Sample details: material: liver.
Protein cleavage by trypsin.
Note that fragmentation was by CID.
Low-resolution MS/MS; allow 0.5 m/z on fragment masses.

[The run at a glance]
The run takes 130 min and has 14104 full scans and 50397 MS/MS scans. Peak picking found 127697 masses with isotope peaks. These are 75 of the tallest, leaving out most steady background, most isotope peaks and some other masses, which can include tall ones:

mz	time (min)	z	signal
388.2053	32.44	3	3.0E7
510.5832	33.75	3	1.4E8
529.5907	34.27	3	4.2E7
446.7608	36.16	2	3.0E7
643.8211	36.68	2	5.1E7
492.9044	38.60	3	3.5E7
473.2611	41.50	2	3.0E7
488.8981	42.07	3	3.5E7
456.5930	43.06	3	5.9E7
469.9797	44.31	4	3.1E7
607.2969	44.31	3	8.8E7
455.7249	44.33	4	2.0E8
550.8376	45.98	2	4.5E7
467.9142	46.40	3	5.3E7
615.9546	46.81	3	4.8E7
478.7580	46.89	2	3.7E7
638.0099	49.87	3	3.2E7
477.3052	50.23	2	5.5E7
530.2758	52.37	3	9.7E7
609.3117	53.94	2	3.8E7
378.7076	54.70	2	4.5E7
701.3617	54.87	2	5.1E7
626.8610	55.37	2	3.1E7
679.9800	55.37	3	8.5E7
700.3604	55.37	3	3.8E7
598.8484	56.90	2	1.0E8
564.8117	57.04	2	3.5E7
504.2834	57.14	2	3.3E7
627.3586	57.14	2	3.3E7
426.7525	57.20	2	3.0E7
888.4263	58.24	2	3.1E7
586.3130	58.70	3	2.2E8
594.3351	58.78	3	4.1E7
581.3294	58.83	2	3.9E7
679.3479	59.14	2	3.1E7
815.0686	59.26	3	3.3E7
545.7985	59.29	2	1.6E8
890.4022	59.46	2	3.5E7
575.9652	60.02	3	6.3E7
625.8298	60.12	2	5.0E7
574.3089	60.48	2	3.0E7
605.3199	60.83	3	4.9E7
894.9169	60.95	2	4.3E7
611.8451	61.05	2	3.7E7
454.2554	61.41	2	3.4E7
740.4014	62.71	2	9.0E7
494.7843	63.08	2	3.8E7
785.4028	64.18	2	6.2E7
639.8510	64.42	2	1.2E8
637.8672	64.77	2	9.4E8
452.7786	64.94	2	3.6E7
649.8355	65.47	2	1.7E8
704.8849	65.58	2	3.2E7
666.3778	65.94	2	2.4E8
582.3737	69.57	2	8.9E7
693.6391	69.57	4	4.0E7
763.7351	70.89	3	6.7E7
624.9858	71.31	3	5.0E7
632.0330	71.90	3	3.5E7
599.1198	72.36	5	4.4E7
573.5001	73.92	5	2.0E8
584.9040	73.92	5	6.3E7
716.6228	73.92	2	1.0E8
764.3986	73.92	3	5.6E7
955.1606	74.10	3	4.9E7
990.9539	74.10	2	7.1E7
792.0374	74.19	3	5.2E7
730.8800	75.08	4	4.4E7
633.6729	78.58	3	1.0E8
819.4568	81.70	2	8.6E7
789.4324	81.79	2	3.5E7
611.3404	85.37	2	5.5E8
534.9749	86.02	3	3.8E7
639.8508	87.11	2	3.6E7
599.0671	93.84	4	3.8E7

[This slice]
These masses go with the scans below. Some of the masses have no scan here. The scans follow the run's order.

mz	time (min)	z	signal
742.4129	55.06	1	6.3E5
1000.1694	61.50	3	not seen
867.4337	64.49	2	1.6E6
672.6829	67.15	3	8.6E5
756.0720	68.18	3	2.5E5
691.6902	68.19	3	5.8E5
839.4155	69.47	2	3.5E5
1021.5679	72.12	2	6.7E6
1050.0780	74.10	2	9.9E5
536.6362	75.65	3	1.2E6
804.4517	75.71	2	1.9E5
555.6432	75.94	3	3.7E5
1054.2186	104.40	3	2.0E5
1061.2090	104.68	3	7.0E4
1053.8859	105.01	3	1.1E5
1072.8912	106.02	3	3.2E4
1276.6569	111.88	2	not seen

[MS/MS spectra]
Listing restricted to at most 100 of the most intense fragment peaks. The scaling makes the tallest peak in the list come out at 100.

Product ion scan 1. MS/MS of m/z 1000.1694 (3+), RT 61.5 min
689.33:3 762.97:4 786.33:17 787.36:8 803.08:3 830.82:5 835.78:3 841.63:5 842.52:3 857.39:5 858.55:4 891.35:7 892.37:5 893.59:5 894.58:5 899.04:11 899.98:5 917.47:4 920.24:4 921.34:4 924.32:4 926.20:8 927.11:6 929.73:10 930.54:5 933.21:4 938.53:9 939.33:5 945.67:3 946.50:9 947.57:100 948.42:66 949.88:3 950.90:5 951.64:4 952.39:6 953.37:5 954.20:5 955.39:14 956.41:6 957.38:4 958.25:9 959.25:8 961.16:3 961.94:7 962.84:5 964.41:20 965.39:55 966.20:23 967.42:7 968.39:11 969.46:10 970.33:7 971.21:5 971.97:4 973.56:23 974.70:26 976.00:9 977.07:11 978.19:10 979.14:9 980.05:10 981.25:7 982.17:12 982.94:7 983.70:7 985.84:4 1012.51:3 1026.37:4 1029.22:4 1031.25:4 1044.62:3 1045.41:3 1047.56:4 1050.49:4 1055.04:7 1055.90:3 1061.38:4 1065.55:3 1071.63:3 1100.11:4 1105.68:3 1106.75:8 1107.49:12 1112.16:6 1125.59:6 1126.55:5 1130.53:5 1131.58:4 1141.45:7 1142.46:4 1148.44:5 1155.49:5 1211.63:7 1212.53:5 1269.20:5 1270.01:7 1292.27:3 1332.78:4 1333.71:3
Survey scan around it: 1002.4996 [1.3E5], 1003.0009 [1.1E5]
Top candidate: (cam)-GPHLVQSDGTVPFWAHAGNAIPSADQIR
Confidence: 45%
Other candidates: GPH(cam)LVQSDGTVPFWAHAGNAIPSADQIR (prob. 20%); something else (prob. 35%)
The doubt is over which residue is modified.
Assignments, assuming the first: 786.33 [y7], 787.36 [y7 isotope], 891.35 [b8], 892.37 [b8 isotope], 926.20 [y17++], 929.73 [b17++ or y26+++], 958.25 [b18++], 976.00 [y18++], 1107.49 [b21++], 1141.45 [y11], 1142.46 [y11 isotope], 1148.44 [b11]

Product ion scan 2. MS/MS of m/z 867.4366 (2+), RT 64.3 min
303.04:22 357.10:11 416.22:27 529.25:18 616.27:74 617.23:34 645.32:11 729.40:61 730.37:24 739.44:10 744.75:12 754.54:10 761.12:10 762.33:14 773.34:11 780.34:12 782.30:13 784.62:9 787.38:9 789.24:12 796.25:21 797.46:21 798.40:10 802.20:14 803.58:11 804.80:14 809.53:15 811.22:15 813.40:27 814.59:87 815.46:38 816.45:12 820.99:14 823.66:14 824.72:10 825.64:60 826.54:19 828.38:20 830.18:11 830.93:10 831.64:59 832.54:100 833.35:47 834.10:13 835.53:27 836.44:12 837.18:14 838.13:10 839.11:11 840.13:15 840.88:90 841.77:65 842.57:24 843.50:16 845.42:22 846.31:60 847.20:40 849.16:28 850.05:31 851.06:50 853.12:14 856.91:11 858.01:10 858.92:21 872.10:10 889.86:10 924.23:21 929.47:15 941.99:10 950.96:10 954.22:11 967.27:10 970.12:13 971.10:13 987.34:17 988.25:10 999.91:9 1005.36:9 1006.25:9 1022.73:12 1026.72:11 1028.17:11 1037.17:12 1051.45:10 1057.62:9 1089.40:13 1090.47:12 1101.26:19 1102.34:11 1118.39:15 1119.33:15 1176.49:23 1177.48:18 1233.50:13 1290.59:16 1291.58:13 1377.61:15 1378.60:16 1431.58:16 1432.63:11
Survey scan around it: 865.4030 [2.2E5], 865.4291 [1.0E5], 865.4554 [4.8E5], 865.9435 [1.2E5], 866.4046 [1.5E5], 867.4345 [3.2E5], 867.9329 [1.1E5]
Top candidate: (cam)-GGNASNSC(cam)TVLSLLGAR
Confidence: 50%
Other candidates: something else (prob. 50%)
Assignments: 303.04 [y3], 357.10 [b4], 416.22 [y4], 529.25 [y5], 616.27 [y6], 617.23 [y6 isotope], 729.40 [y7], 730.37 [y7 isotope], 828.38 [y8], 929.47 [y9], 987.34 [b10-H2O], 1005.36 [b10], 1089.40 [y10], 1118.39 [b11], 1176.49 [y11], 1177.48 [y11 isotope], 1290.59 [y12], 1291.58 [y12 isotope], 1377.61 [y13], 1378.60 [y13 isotope], 1431.58 [b14], 1432.63 [b14 isotope]

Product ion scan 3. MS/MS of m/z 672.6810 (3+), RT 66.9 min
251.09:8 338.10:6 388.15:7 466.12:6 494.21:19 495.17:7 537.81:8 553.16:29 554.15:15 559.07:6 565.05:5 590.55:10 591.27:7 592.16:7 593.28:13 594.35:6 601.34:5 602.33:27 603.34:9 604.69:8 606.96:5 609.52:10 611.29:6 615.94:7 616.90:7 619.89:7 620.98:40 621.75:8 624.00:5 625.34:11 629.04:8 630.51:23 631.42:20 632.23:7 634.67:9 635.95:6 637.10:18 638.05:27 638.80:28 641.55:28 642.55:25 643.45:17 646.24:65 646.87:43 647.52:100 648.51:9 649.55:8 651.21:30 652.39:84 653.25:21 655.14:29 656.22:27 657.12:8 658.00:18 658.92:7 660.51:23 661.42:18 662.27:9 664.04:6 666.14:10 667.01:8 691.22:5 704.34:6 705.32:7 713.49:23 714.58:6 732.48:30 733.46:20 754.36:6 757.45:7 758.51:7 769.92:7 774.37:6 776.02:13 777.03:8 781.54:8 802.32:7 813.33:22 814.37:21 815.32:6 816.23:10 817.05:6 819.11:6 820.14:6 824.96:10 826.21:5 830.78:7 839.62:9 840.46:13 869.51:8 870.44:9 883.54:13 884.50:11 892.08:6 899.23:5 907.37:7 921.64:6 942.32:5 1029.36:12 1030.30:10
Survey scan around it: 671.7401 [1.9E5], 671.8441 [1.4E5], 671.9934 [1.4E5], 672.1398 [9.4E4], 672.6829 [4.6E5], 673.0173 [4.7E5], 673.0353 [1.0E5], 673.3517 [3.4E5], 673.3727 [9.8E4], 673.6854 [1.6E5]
Top candidate: IHKPDPWLSEFLSQYR
Confidence: 99%
Other candidates: n/a
Assignments: 251.09 [b2], 338.10 [y2], 466.12 [y3], 494.21 [b8++], 537.81 [b9++], 553.16 [y4], 591.27 [b5], 602.33 [b10++], 713.49 [y11++], 732.48 [b12++], 776.02 [b13++], 813.33 [y6], 883.54 [y14++], 921.64 [b15++], 942.32 [y7], 1029.36 [y8], 1030.30 [y8 isotope]

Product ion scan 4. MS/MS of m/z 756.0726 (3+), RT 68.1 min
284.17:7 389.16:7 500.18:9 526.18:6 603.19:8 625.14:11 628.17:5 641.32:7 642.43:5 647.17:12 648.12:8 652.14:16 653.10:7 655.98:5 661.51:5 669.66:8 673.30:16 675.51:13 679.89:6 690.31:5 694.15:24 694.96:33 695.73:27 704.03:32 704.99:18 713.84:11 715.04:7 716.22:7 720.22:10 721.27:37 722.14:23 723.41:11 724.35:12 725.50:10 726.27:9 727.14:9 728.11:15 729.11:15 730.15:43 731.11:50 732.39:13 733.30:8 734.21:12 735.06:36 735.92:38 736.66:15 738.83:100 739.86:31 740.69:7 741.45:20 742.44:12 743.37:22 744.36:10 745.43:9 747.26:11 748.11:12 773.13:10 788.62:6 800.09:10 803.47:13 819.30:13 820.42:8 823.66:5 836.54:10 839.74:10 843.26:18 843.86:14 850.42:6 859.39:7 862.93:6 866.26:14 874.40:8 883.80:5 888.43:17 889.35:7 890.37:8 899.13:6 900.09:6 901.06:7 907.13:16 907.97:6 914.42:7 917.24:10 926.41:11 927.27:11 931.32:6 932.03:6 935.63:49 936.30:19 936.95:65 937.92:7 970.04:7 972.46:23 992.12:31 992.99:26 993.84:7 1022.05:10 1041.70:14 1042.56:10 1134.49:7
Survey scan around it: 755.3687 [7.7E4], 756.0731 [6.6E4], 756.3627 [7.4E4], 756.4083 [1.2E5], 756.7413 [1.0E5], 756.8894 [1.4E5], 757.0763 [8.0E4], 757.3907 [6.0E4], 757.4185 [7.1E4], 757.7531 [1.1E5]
Top candidate: IAVIGQSLFGQE(cam)VYC(cam)QLRK
Confidence: 35%
Other candidates: something else (prob. 65%)
Assignments: 284.17 [b3], 694.96 [y17+++], 743.37 [y11++], 773.13 [b14-H2O++], 843.26 [y13++], 850.42 [y6-NH3], 907.13 [y14++], 935.63 [y15++], 992.12 [y16++], 1041.70 [y17++], 1134.49 [y8-H2O]

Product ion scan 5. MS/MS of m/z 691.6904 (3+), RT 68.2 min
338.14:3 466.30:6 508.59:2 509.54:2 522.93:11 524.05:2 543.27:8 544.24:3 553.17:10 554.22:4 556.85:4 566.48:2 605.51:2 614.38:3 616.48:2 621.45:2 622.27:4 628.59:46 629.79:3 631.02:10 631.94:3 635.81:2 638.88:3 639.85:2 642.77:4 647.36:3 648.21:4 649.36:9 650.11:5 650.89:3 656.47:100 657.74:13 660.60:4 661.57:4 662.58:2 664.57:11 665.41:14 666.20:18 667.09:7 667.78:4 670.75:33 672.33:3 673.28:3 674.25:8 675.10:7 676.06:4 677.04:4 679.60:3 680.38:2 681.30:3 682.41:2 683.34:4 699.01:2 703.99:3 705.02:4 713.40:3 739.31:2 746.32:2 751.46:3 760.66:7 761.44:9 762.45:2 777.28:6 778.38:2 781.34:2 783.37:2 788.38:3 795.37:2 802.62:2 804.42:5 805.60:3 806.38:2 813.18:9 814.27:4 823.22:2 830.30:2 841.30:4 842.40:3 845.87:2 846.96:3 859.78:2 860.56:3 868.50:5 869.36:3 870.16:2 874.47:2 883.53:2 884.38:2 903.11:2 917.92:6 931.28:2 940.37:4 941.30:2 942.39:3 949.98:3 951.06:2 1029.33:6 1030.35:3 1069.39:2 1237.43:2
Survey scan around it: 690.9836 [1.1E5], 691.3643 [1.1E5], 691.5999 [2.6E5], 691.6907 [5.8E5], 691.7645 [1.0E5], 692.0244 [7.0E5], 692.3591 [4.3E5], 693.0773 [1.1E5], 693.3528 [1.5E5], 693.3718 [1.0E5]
Against scan 3, this peptide measures about 57.03 Da heavier. Recurring here: that scan's y2, y4, y6, y7 and y8. Moved by the same mass, divided by the ion's charge: scan 3's b8++ to 522.93, b10++ to 631.02.
Top candidate: (cam)-IHKPDPWLSEFLSQYR
Confidence: 50%
Other candidates: IH(cam)KPDPWLSEFLSQYR (prob. 15%); something else (prob. 35%)
The doubt is over which residue is modified.
Assignments, assuming the first: 338.14 [y2], 522.93 [b8++], 553.17 [y4], 554.22 [y4 isotope], 631.02 [b10++], 664.57 [y10++], 666.20 [y5], 667.09 [y5 isotope], 813.18 [y6], 814.27 [y6 isotope], 942.39 [y7], 1029.33 [y8], 1030.35 [y8 isotope]

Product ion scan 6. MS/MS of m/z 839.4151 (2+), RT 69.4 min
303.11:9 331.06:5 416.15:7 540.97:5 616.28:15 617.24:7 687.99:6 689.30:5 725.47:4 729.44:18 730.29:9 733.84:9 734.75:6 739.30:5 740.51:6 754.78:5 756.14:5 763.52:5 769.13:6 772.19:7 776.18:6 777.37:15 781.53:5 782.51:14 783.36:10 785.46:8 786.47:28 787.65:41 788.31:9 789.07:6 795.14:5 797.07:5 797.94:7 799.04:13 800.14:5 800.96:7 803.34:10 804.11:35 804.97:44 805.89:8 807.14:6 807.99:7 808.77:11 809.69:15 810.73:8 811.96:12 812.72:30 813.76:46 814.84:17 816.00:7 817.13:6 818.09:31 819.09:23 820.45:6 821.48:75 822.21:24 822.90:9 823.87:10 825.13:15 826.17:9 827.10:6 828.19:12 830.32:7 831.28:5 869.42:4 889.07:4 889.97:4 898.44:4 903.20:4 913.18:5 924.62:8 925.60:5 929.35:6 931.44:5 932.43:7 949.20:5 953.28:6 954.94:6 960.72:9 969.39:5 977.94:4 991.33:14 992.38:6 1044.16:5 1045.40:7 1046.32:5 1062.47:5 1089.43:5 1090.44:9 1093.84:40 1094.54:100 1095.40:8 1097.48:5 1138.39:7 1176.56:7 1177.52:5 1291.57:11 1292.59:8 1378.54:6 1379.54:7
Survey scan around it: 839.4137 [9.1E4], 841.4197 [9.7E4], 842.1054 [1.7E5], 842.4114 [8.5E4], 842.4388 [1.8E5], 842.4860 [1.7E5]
Top candidate: GGNASN(deam)SC(cam)TVLSLLGAR
Confidence: 80%
Other candidates: GGN(deam)ASNSC(cam)TVLSLLGAR (prob. 5%); something else (prob. 15%)
The doubt is over which residue is modified.
Assignments, assuming the first: 303.11 [y3], 416.15 [y4], 616.28 [y6], 617.24 [y6 isotope], 729.44 [y7], 730.29 [y7 isotope], 782.51 [y15++], 822.21 [a9], 929.35 [y9], 949.20 [b10], 1045.40 [b11-NH3], 1046.32 [b11-NH3 isotope], 1062.47 [b11], 1089.43 [y10], 1176.56 [y11], 1177.52 [y11 isotope], 1291.57 [y12], 1292.59 [y12 isotope], 1378.54 [y13]

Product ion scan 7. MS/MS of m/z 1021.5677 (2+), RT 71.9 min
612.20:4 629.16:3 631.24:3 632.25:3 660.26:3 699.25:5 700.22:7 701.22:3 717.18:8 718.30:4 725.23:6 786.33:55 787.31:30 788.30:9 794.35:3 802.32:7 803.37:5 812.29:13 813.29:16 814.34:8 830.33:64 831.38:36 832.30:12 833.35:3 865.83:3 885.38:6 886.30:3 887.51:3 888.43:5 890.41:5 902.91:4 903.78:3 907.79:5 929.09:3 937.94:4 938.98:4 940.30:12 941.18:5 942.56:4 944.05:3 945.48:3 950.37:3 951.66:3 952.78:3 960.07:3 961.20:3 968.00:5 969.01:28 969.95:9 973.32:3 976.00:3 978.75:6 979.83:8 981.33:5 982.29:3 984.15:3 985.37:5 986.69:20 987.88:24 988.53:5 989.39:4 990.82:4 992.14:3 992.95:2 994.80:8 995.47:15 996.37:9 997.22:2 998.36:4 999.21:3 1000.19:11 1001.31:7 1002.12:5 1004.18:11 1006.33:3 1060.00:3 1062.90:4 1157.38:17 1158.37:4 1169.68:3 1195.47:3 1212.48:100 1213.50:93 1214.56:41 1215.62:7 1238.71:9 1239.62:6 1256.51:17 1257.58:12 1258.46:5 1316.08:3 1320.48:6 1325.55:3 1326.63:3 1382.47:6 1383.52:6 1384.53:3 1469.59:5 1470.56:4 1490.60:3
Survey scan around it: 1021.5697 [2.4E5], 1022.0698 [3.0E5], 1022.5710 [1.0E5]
Top candidate: IAQFLSGIPETVPLSTVNR
Confidence: 99%
Other candidates: n/a
Assignments: 632.25 [a6], 660.26 [b6], 699.25 [b7-H2O], 700.22 [b7-NH3], 701.22 [b7-NH3 isotope], 717.18 [b7], 718.30 [b7 isotope], 786.33 [y7], 787.31 [y7 isotope], 802.32 [a8], 812.29 [b8-H2O], 813.29 [b8-NH3], 814.34 [b8-NH3 isotope], 830.33 [b8], 831.38 [b8 isotope], 885.38 [y8], 886.30 [y8 isotope], 1157.38 [b11], 1158.37 [b11 isotope], 1195.47 [y11-NH3], 1212.48 [y11], 1213.50 [y11 isotope], 1256.51 [b12], 1257.58 [b12 isotope], 1325.55 [y12], 1326.63 [y12 isotope], 1469.59 [y14], 1470.56 [y14 isotope]

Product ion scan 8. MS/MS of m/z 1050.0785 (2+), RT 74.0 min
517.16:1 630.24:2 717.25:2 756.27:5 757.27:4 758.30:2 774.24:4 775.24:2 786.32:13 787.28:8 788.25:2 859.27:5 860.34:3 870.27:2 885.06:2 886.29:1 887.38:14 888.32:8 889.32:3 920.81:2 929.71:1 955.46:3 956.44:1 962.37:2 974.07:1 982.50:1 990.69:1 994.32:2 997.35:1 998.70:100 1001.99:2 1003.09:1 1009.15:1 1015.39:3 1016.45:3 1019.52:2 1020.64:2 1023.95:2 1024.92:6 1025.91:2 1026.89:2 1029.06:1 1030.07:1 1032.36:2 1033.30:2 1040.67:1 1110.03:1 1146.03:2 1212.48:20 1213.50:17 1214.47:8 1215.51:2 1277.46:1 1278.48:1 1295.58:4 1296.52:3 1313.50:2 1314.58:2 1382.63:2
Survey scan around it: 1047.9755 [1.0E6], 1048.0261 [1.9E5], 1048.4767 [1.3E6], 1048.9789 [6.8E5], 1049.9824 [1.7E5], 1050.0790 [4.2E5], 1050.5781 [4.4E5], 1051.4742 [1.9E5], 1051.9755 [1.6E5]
Top candidate: (cam)-IAQFLSGIPETVPLSTVNR
Confidence: 40%
Other candidates: something else (prob. 60%)
Assignments: 630.24 [b5], 756.27 [b7-H2O], 774.24 [b7], 775.24 [b7 isotope], 786.32 [y7], 787.28 [y7 isotope], 859.27 [a8], 887.38 [b8], 888.32 [b8 isotope], 1212.48 [y11], 1213.50 [y11 isotope], 1214.47 [b11], 1215.51 [b11 isotope], 1295.58 [b12-H2O]

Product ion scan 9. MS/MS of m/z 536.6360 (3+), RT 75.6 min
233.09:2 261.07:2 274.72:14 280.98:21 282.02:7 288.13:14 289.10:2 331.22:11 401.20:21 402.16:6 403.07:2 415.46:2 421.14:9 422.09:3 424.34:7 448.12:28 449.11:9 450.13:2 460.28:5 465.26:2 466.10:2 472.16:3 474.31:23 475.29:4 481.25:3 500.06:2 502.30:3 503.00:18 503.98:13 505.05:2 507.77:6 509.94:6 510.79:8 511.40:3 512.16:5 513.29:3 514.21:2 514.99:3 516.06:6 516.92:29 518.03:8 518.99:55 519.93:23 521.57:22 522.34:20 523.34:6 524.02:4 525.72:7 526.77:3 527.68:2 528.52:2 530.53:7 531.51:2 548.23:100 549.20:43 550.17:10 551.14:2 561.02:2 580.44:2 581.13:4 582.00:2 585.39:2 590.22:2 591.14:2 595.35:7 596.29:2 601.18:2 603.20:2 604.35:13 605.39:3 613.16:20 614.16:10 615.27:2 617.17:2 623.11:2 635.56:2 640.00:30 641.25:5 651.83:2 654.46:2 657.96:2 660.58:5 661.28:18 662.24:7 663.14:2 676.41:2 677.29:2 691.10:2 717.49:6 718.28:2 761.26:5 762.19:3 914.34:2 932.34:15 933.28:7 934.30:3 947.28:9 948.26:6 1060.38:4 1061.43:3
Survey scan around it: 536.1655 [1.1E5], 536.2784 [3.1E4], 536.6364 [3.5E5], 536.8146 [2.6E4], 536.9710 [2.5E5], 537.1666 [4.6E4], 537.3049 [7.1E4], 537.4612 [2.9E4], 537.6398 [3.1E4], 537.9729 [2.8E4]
Top candidate: KVGYTPDWIFLLR
Confidence: 99%
Other candidates: n/a
Assignments: 274.72 [y4++], 288.13 [y2], 331.22 [y5++], 401.20 [y3], 402.16 [y3 isotope], 448.12 [b4], 449.11 [b4 isotope], 474.31 [b8++], 548.23 [y4], 604.35 [b10++], 661.28 [y5 or b11++], 761.26 [b7], 762.19 [b7 isotope], 947.28 [b8], 948.26 [b8 isotope], 1060.38 [b9], 1061.43 [b9 isotope]

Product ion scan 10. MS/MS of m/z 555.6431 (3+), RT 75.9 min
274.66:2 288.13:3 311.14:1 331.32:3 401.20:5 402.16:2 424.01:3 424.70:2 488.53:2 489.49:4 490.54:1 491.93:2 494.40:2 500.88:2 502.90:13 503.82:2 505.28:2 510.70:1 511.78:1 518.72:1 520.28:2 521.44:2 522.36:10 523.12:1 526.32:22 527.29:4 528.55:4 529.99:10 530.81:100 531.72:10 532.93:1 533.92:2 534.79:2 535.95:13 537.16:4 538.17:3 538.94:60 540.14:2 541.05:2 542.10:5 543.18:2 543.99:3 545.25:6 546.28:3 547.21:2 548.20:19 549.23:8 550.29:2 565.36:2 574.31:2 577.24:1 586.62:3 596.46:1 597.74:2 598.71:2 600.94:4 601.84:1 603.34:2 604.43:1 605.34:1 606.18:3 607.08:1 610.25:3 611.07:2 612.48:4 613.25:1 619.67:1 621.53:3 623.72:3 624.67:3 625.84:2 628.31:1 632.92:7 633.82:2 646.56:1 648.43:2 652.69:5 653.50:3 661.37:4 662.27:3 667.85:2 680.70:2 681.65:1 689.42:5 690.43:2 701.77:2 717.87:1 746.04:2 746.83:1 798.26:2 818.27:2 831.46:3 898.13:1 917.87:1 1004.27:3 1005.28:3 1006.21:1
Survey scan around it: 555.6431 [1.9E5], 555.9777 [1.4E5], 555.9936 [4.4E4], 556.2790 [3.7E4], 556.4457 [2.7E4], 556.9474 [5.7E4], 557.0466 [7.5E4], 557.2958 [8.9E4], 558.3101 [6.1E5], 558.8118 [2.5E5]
Top candidate: no confident match

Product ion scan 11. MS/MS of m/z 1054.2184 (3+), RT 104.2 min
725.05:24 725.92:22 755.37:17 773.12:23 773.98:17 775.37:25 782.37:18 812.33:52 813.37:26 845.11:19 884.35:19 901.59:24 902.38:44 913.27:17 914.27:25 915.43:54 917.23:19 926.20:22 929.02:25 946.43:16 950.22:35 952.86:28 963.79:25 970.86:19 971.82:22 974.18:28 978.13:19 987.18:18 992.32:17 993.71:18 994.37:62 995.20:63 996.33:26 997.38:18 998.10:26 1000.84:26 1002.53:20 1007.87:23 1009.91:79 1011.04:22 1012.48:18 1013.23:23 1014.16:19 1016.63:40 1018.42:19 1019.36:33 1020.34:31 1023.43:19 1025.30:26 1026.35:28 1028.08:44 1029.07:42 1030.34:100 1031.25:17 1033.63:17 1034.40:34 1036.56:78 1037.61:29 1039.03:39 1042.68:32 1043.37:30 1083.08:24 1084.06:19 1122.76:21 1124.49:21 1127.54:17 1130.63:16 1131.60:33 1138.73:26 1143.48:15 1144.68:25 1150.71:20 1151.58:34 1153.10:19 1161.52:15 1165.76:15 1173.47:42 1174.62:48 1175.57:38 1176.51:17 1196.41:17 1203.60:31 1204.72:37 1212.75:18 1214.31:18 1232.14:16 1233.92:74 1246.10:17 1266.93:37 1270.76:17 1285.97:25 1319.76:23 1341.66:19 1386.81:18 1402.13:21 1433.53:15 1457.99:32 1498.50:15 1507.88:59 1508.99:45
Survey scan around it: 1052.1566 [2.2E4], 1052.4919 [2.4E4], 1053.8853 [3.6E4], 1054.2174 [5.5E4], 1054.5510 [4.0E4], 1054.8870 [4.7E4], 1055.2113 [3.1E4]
Top candidate: DGSVPLLAEIFAGGC(cam)AGGSQVIFTNPLEIVK via the M+1 peak
Confidence: 60%
Other candidates: DGSVPLLAEIFAGGC(cam)AGGSQ(deam)VIFTNPLEIVK (prob. 5%); something else (prob. 35%)
A deamidated peptide is hard to tell from a heavier isotope of the unmodified one.
Assignments, assuming the first: 812.33 [y7], 813.37 [y7 isotope], 913.27 [y8], 974.18 [y19++], 994.37 [b21++], 995.20 [b10], 996.33 [b10 isotope], 1009.91 [y20++], 1083.08 [y21++], 1173.47 [y10], 1174.62 [b24++], 1457.99 [b29++]

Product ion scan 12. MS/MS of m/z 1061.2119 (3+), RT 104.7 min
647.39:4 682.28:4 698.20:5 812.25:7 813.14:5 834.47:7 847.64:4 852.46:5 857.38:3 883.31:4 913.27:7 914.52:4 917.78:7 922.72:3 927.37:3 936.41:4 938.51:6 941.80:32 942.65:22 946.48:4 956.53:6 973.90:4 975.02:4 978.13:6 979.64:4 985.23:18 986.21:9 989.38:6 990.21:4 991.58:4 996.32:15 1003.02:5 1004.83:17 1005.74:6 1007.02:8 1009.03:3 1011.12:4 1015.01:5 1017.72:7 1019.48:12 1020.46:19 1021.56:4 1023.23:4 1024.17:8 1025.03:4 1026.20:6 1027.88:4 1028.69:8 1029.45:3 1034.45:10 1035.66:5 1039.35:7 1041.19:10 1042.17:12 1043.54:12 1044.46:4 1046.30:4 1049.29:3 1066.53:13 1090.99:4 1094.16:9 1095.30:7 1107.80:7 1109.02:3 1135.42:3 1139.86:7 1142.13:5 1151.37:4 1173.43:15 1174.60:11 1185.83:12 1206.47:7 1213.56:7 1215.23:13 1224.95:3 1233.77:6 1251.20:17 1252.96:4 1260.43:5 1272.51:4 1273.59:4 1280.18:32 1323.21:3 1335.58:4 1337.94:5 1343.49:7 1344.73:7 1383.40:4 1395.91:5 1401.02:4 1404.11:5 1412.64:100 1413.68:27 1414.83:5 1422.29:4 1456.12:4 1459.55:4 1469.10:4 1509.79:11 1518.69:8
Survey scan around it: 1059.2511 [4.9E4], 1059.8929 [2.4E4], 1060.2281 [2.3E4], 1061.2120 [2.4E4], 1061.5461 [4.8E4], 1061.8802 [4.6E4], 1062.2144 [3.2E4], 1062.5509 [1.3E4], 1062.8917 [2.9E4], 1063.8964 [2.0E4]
Top candidate: unidentified

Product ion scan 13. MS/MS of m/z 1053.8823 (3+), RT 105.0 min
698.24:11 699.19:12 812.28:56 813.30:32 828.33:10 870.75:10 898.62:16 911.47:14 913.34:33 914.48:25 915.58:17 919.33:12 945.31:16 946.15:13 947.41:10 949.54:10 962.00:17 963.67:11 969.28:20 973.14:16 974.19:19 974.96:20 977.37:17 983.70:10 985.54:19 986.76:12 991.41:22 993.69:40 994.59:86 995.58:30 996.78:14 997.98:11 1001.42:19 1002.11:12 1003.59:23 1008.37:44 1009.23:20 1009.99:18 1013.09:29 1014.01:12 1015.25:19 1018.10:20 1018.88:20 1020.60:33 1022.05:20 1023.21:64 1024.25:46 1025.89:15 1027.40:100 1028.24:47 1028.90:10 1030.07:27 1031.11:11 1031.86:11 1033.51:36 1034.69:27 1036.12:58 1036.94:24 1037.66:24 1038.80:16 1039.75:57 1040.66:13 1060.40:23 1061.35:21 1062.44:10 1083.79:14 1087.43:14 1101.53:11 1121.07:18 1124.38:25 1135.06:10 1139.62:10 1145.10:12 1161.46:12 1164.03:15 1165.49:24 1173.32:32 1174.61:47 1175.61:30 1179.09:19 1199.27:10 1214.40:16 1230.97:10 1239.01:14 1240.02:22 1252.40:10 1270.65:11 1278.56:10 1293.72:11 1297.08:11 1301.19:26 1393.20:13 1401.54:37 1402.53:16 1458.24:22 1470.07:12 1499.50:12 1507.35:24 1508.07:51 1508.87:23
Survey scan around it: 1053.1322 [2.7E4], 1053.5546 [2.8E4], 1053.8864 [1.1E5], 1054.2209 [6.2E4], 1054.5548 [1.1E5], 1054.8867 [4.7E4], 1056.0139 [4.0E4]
Top candidate: DGSVPLLAEIFAGGC(cam)AGGSQVIFTNPLEIVK
Confidence: 90%
Other candidates: n/a
Assignments: 698.24 [y6], 812.28 [y7], 813.30 [y7 isotope], 913.34 [y8], 945.31 [y18++], 974.19 [y19++], 977.37 [b10-H2O], 993.69 [b21++], 1060.40 [y9], 1139.62 [y22++], 1173.32 [y10], 1174.61 [b24++], 1270.65 [b13], 1401.54 [y27++ or b28++], 1507.35 [b30++]

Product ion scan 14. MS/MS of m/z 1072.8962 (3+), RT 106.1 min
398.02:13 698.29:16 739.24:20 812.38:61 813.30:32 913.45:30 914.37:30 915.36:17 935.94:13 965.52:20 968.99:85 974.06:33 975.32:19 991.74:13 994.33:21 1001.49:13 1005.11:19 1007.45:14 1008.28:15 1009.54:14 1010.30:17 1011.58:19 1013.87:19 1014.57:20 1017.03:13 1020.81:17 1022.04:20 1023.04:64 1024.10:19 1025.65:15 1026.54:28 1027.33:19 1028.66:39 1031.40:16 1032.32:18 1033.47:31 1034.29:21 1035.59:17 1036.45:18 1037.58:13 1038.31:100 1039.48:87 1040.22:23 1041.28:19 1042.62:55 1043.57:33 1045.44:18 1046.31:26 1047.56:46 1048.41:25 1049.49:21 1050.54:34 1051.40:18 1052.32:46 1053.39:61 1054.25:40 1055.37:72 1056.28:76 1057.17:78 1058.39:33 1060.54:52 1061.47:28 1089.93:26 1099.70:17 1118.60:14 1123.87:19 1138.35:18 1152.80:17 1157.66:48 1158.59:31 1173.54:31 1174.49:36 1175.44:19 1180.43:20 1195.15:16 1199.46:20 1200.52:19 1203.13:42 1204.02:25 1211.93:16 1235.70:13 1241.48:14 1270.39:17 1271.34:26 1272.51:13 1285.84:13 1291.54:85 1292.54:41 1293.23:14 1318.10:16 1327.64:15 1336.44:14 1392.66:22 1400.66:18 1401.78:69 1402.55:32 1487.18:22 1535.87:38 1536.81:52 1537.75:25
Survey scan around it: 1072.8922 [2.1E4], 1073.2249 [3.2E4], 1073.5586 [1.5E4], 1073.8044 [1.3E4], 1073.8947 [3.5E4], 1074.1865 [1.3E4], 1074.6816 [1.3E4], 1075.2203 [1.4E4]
Top candidate: (cam)-DGSVPLLAEIFAGGC(cam)AGGSQVIFTNPLEIVK
Confidence: 30%
Other candidates: something else (prob. 70%)
Assignments: 698.29 [y6], 739.24 [b7], 812.38 [y7], 813.30 [y7 isotope], 913.45 [y8], 974.06 [y19++], 1009.54 [y20++], 1052.32 [b10], 1060.54 [y9], 1061.47 [y9 isotope], 1152.80 [b23++], 1173.54 [y10], 1199.46 [b11], 1203.13 [b24++], 1270.39 [b12], 1327.64 [b13], 1400.66 [y12], 1535.87 [b30++]

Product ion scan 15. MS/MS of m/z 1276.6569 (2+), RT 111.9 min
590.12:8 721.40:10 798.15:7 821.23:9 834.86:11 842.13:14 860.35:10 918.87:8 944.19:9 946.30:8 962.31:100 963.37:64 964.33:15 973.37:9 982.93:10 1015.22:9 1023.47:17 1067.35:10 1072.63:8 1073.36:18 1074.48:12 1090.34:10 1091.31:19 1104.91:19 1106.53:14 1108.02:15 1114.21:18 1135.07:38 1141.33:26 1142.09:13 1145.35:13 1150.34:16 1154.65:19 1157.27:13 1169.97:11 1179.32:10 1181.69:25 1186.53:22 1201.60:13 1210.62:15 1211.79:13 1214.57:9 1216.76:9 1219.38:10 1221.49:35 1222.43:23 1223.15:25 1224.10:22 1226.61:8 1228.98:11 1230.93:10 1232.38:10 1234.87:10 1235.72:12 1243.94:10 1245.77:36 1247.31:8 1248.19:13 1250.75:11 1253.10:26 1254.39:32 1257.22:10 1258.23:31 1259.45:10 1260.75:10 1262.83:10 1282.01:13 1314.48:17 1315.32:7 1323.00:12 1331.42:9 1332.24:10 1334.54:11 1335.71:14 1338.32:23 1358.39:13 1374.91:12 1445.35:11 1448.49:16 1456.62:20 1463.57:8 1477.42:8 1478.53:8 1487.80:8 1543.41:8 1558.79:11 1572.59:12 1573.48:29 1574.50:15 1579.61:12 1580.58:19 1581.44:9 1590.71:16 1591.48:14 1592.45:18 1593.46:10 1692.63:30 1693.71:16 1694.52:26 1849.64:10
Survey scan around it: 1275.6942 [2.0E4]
Top candidate: FSWSPVGVLMNIMQPASYLLNGK
Confidence: 90%
Other candidates: n/a
Assignments: 842.13 [b8-H2O], 860.35 [b8], 962.31 [y9], 963.37 [y9 isotope], 973.37 [b9], 1072.63 [y10-H2O], 1090.34 [y10], 1221.49 [y11], 1222.43 [y11 isotope], 1314.48 [b12-NH3], 1315.32 [b12-NH3 isotope], 1331.42 [b12], 1334.54 [y12], 1448.49 [y13], 1572.59 [b14-H2O], 1579.61 [y14], 1590.71 [b14], 1692.63 [y15], 1693.71 [y15 isotope]

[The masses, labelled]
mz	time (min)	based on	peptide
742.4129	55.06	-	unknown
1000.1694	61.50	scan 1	(cam)-GPHLVQSDGTVPFWAHAGNAIPSADQIR (only a guess)
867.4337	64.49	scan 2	(cam)-GGNASNSC(cam)TVLSLLGAR (only a guess)
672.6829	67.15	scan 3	IHKPDPWLSEFLSQYR
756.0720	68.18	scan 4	IAVIGQSLFGQE(cam)VYC(cam)QLRK (only a guess)
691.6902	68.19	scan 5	(cam)-IHKPDPWLSEFLSQYR (uncertain)
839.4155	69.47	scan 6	GGNASN(deam)SC(cam)TVLSLLGAR (site uncertain)
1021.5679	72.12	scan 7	IAQFLSGIPETVPLSTVNR
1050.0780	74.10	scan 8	(cam)-IAQFLSGIPETVPLSTVNR (only a guess)
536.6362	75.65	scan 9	KVGYTPDWIFLLR
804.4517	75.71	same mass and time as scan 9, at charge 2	KVGYTPDWIFLLR
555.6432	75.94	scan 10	unknown
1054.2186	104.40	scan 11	DGSVPLLAEIFAGGC(cam)AGGSQVIFTNPLEIVK via the M+1 peak (uncertain)
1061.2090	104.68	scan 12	unknown
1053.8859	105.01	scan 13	DGSVPLLAEIFAGGC(cam)AGGSQVIFTNPLEIVK
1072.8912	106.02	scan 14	(cam)-DGSVPLLAEIFAGGC(cam)AGGSQVIFTNPLEIVK (only a guess)
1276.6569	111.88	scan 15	FSWSPVGVLMNIMQPASYLLNGK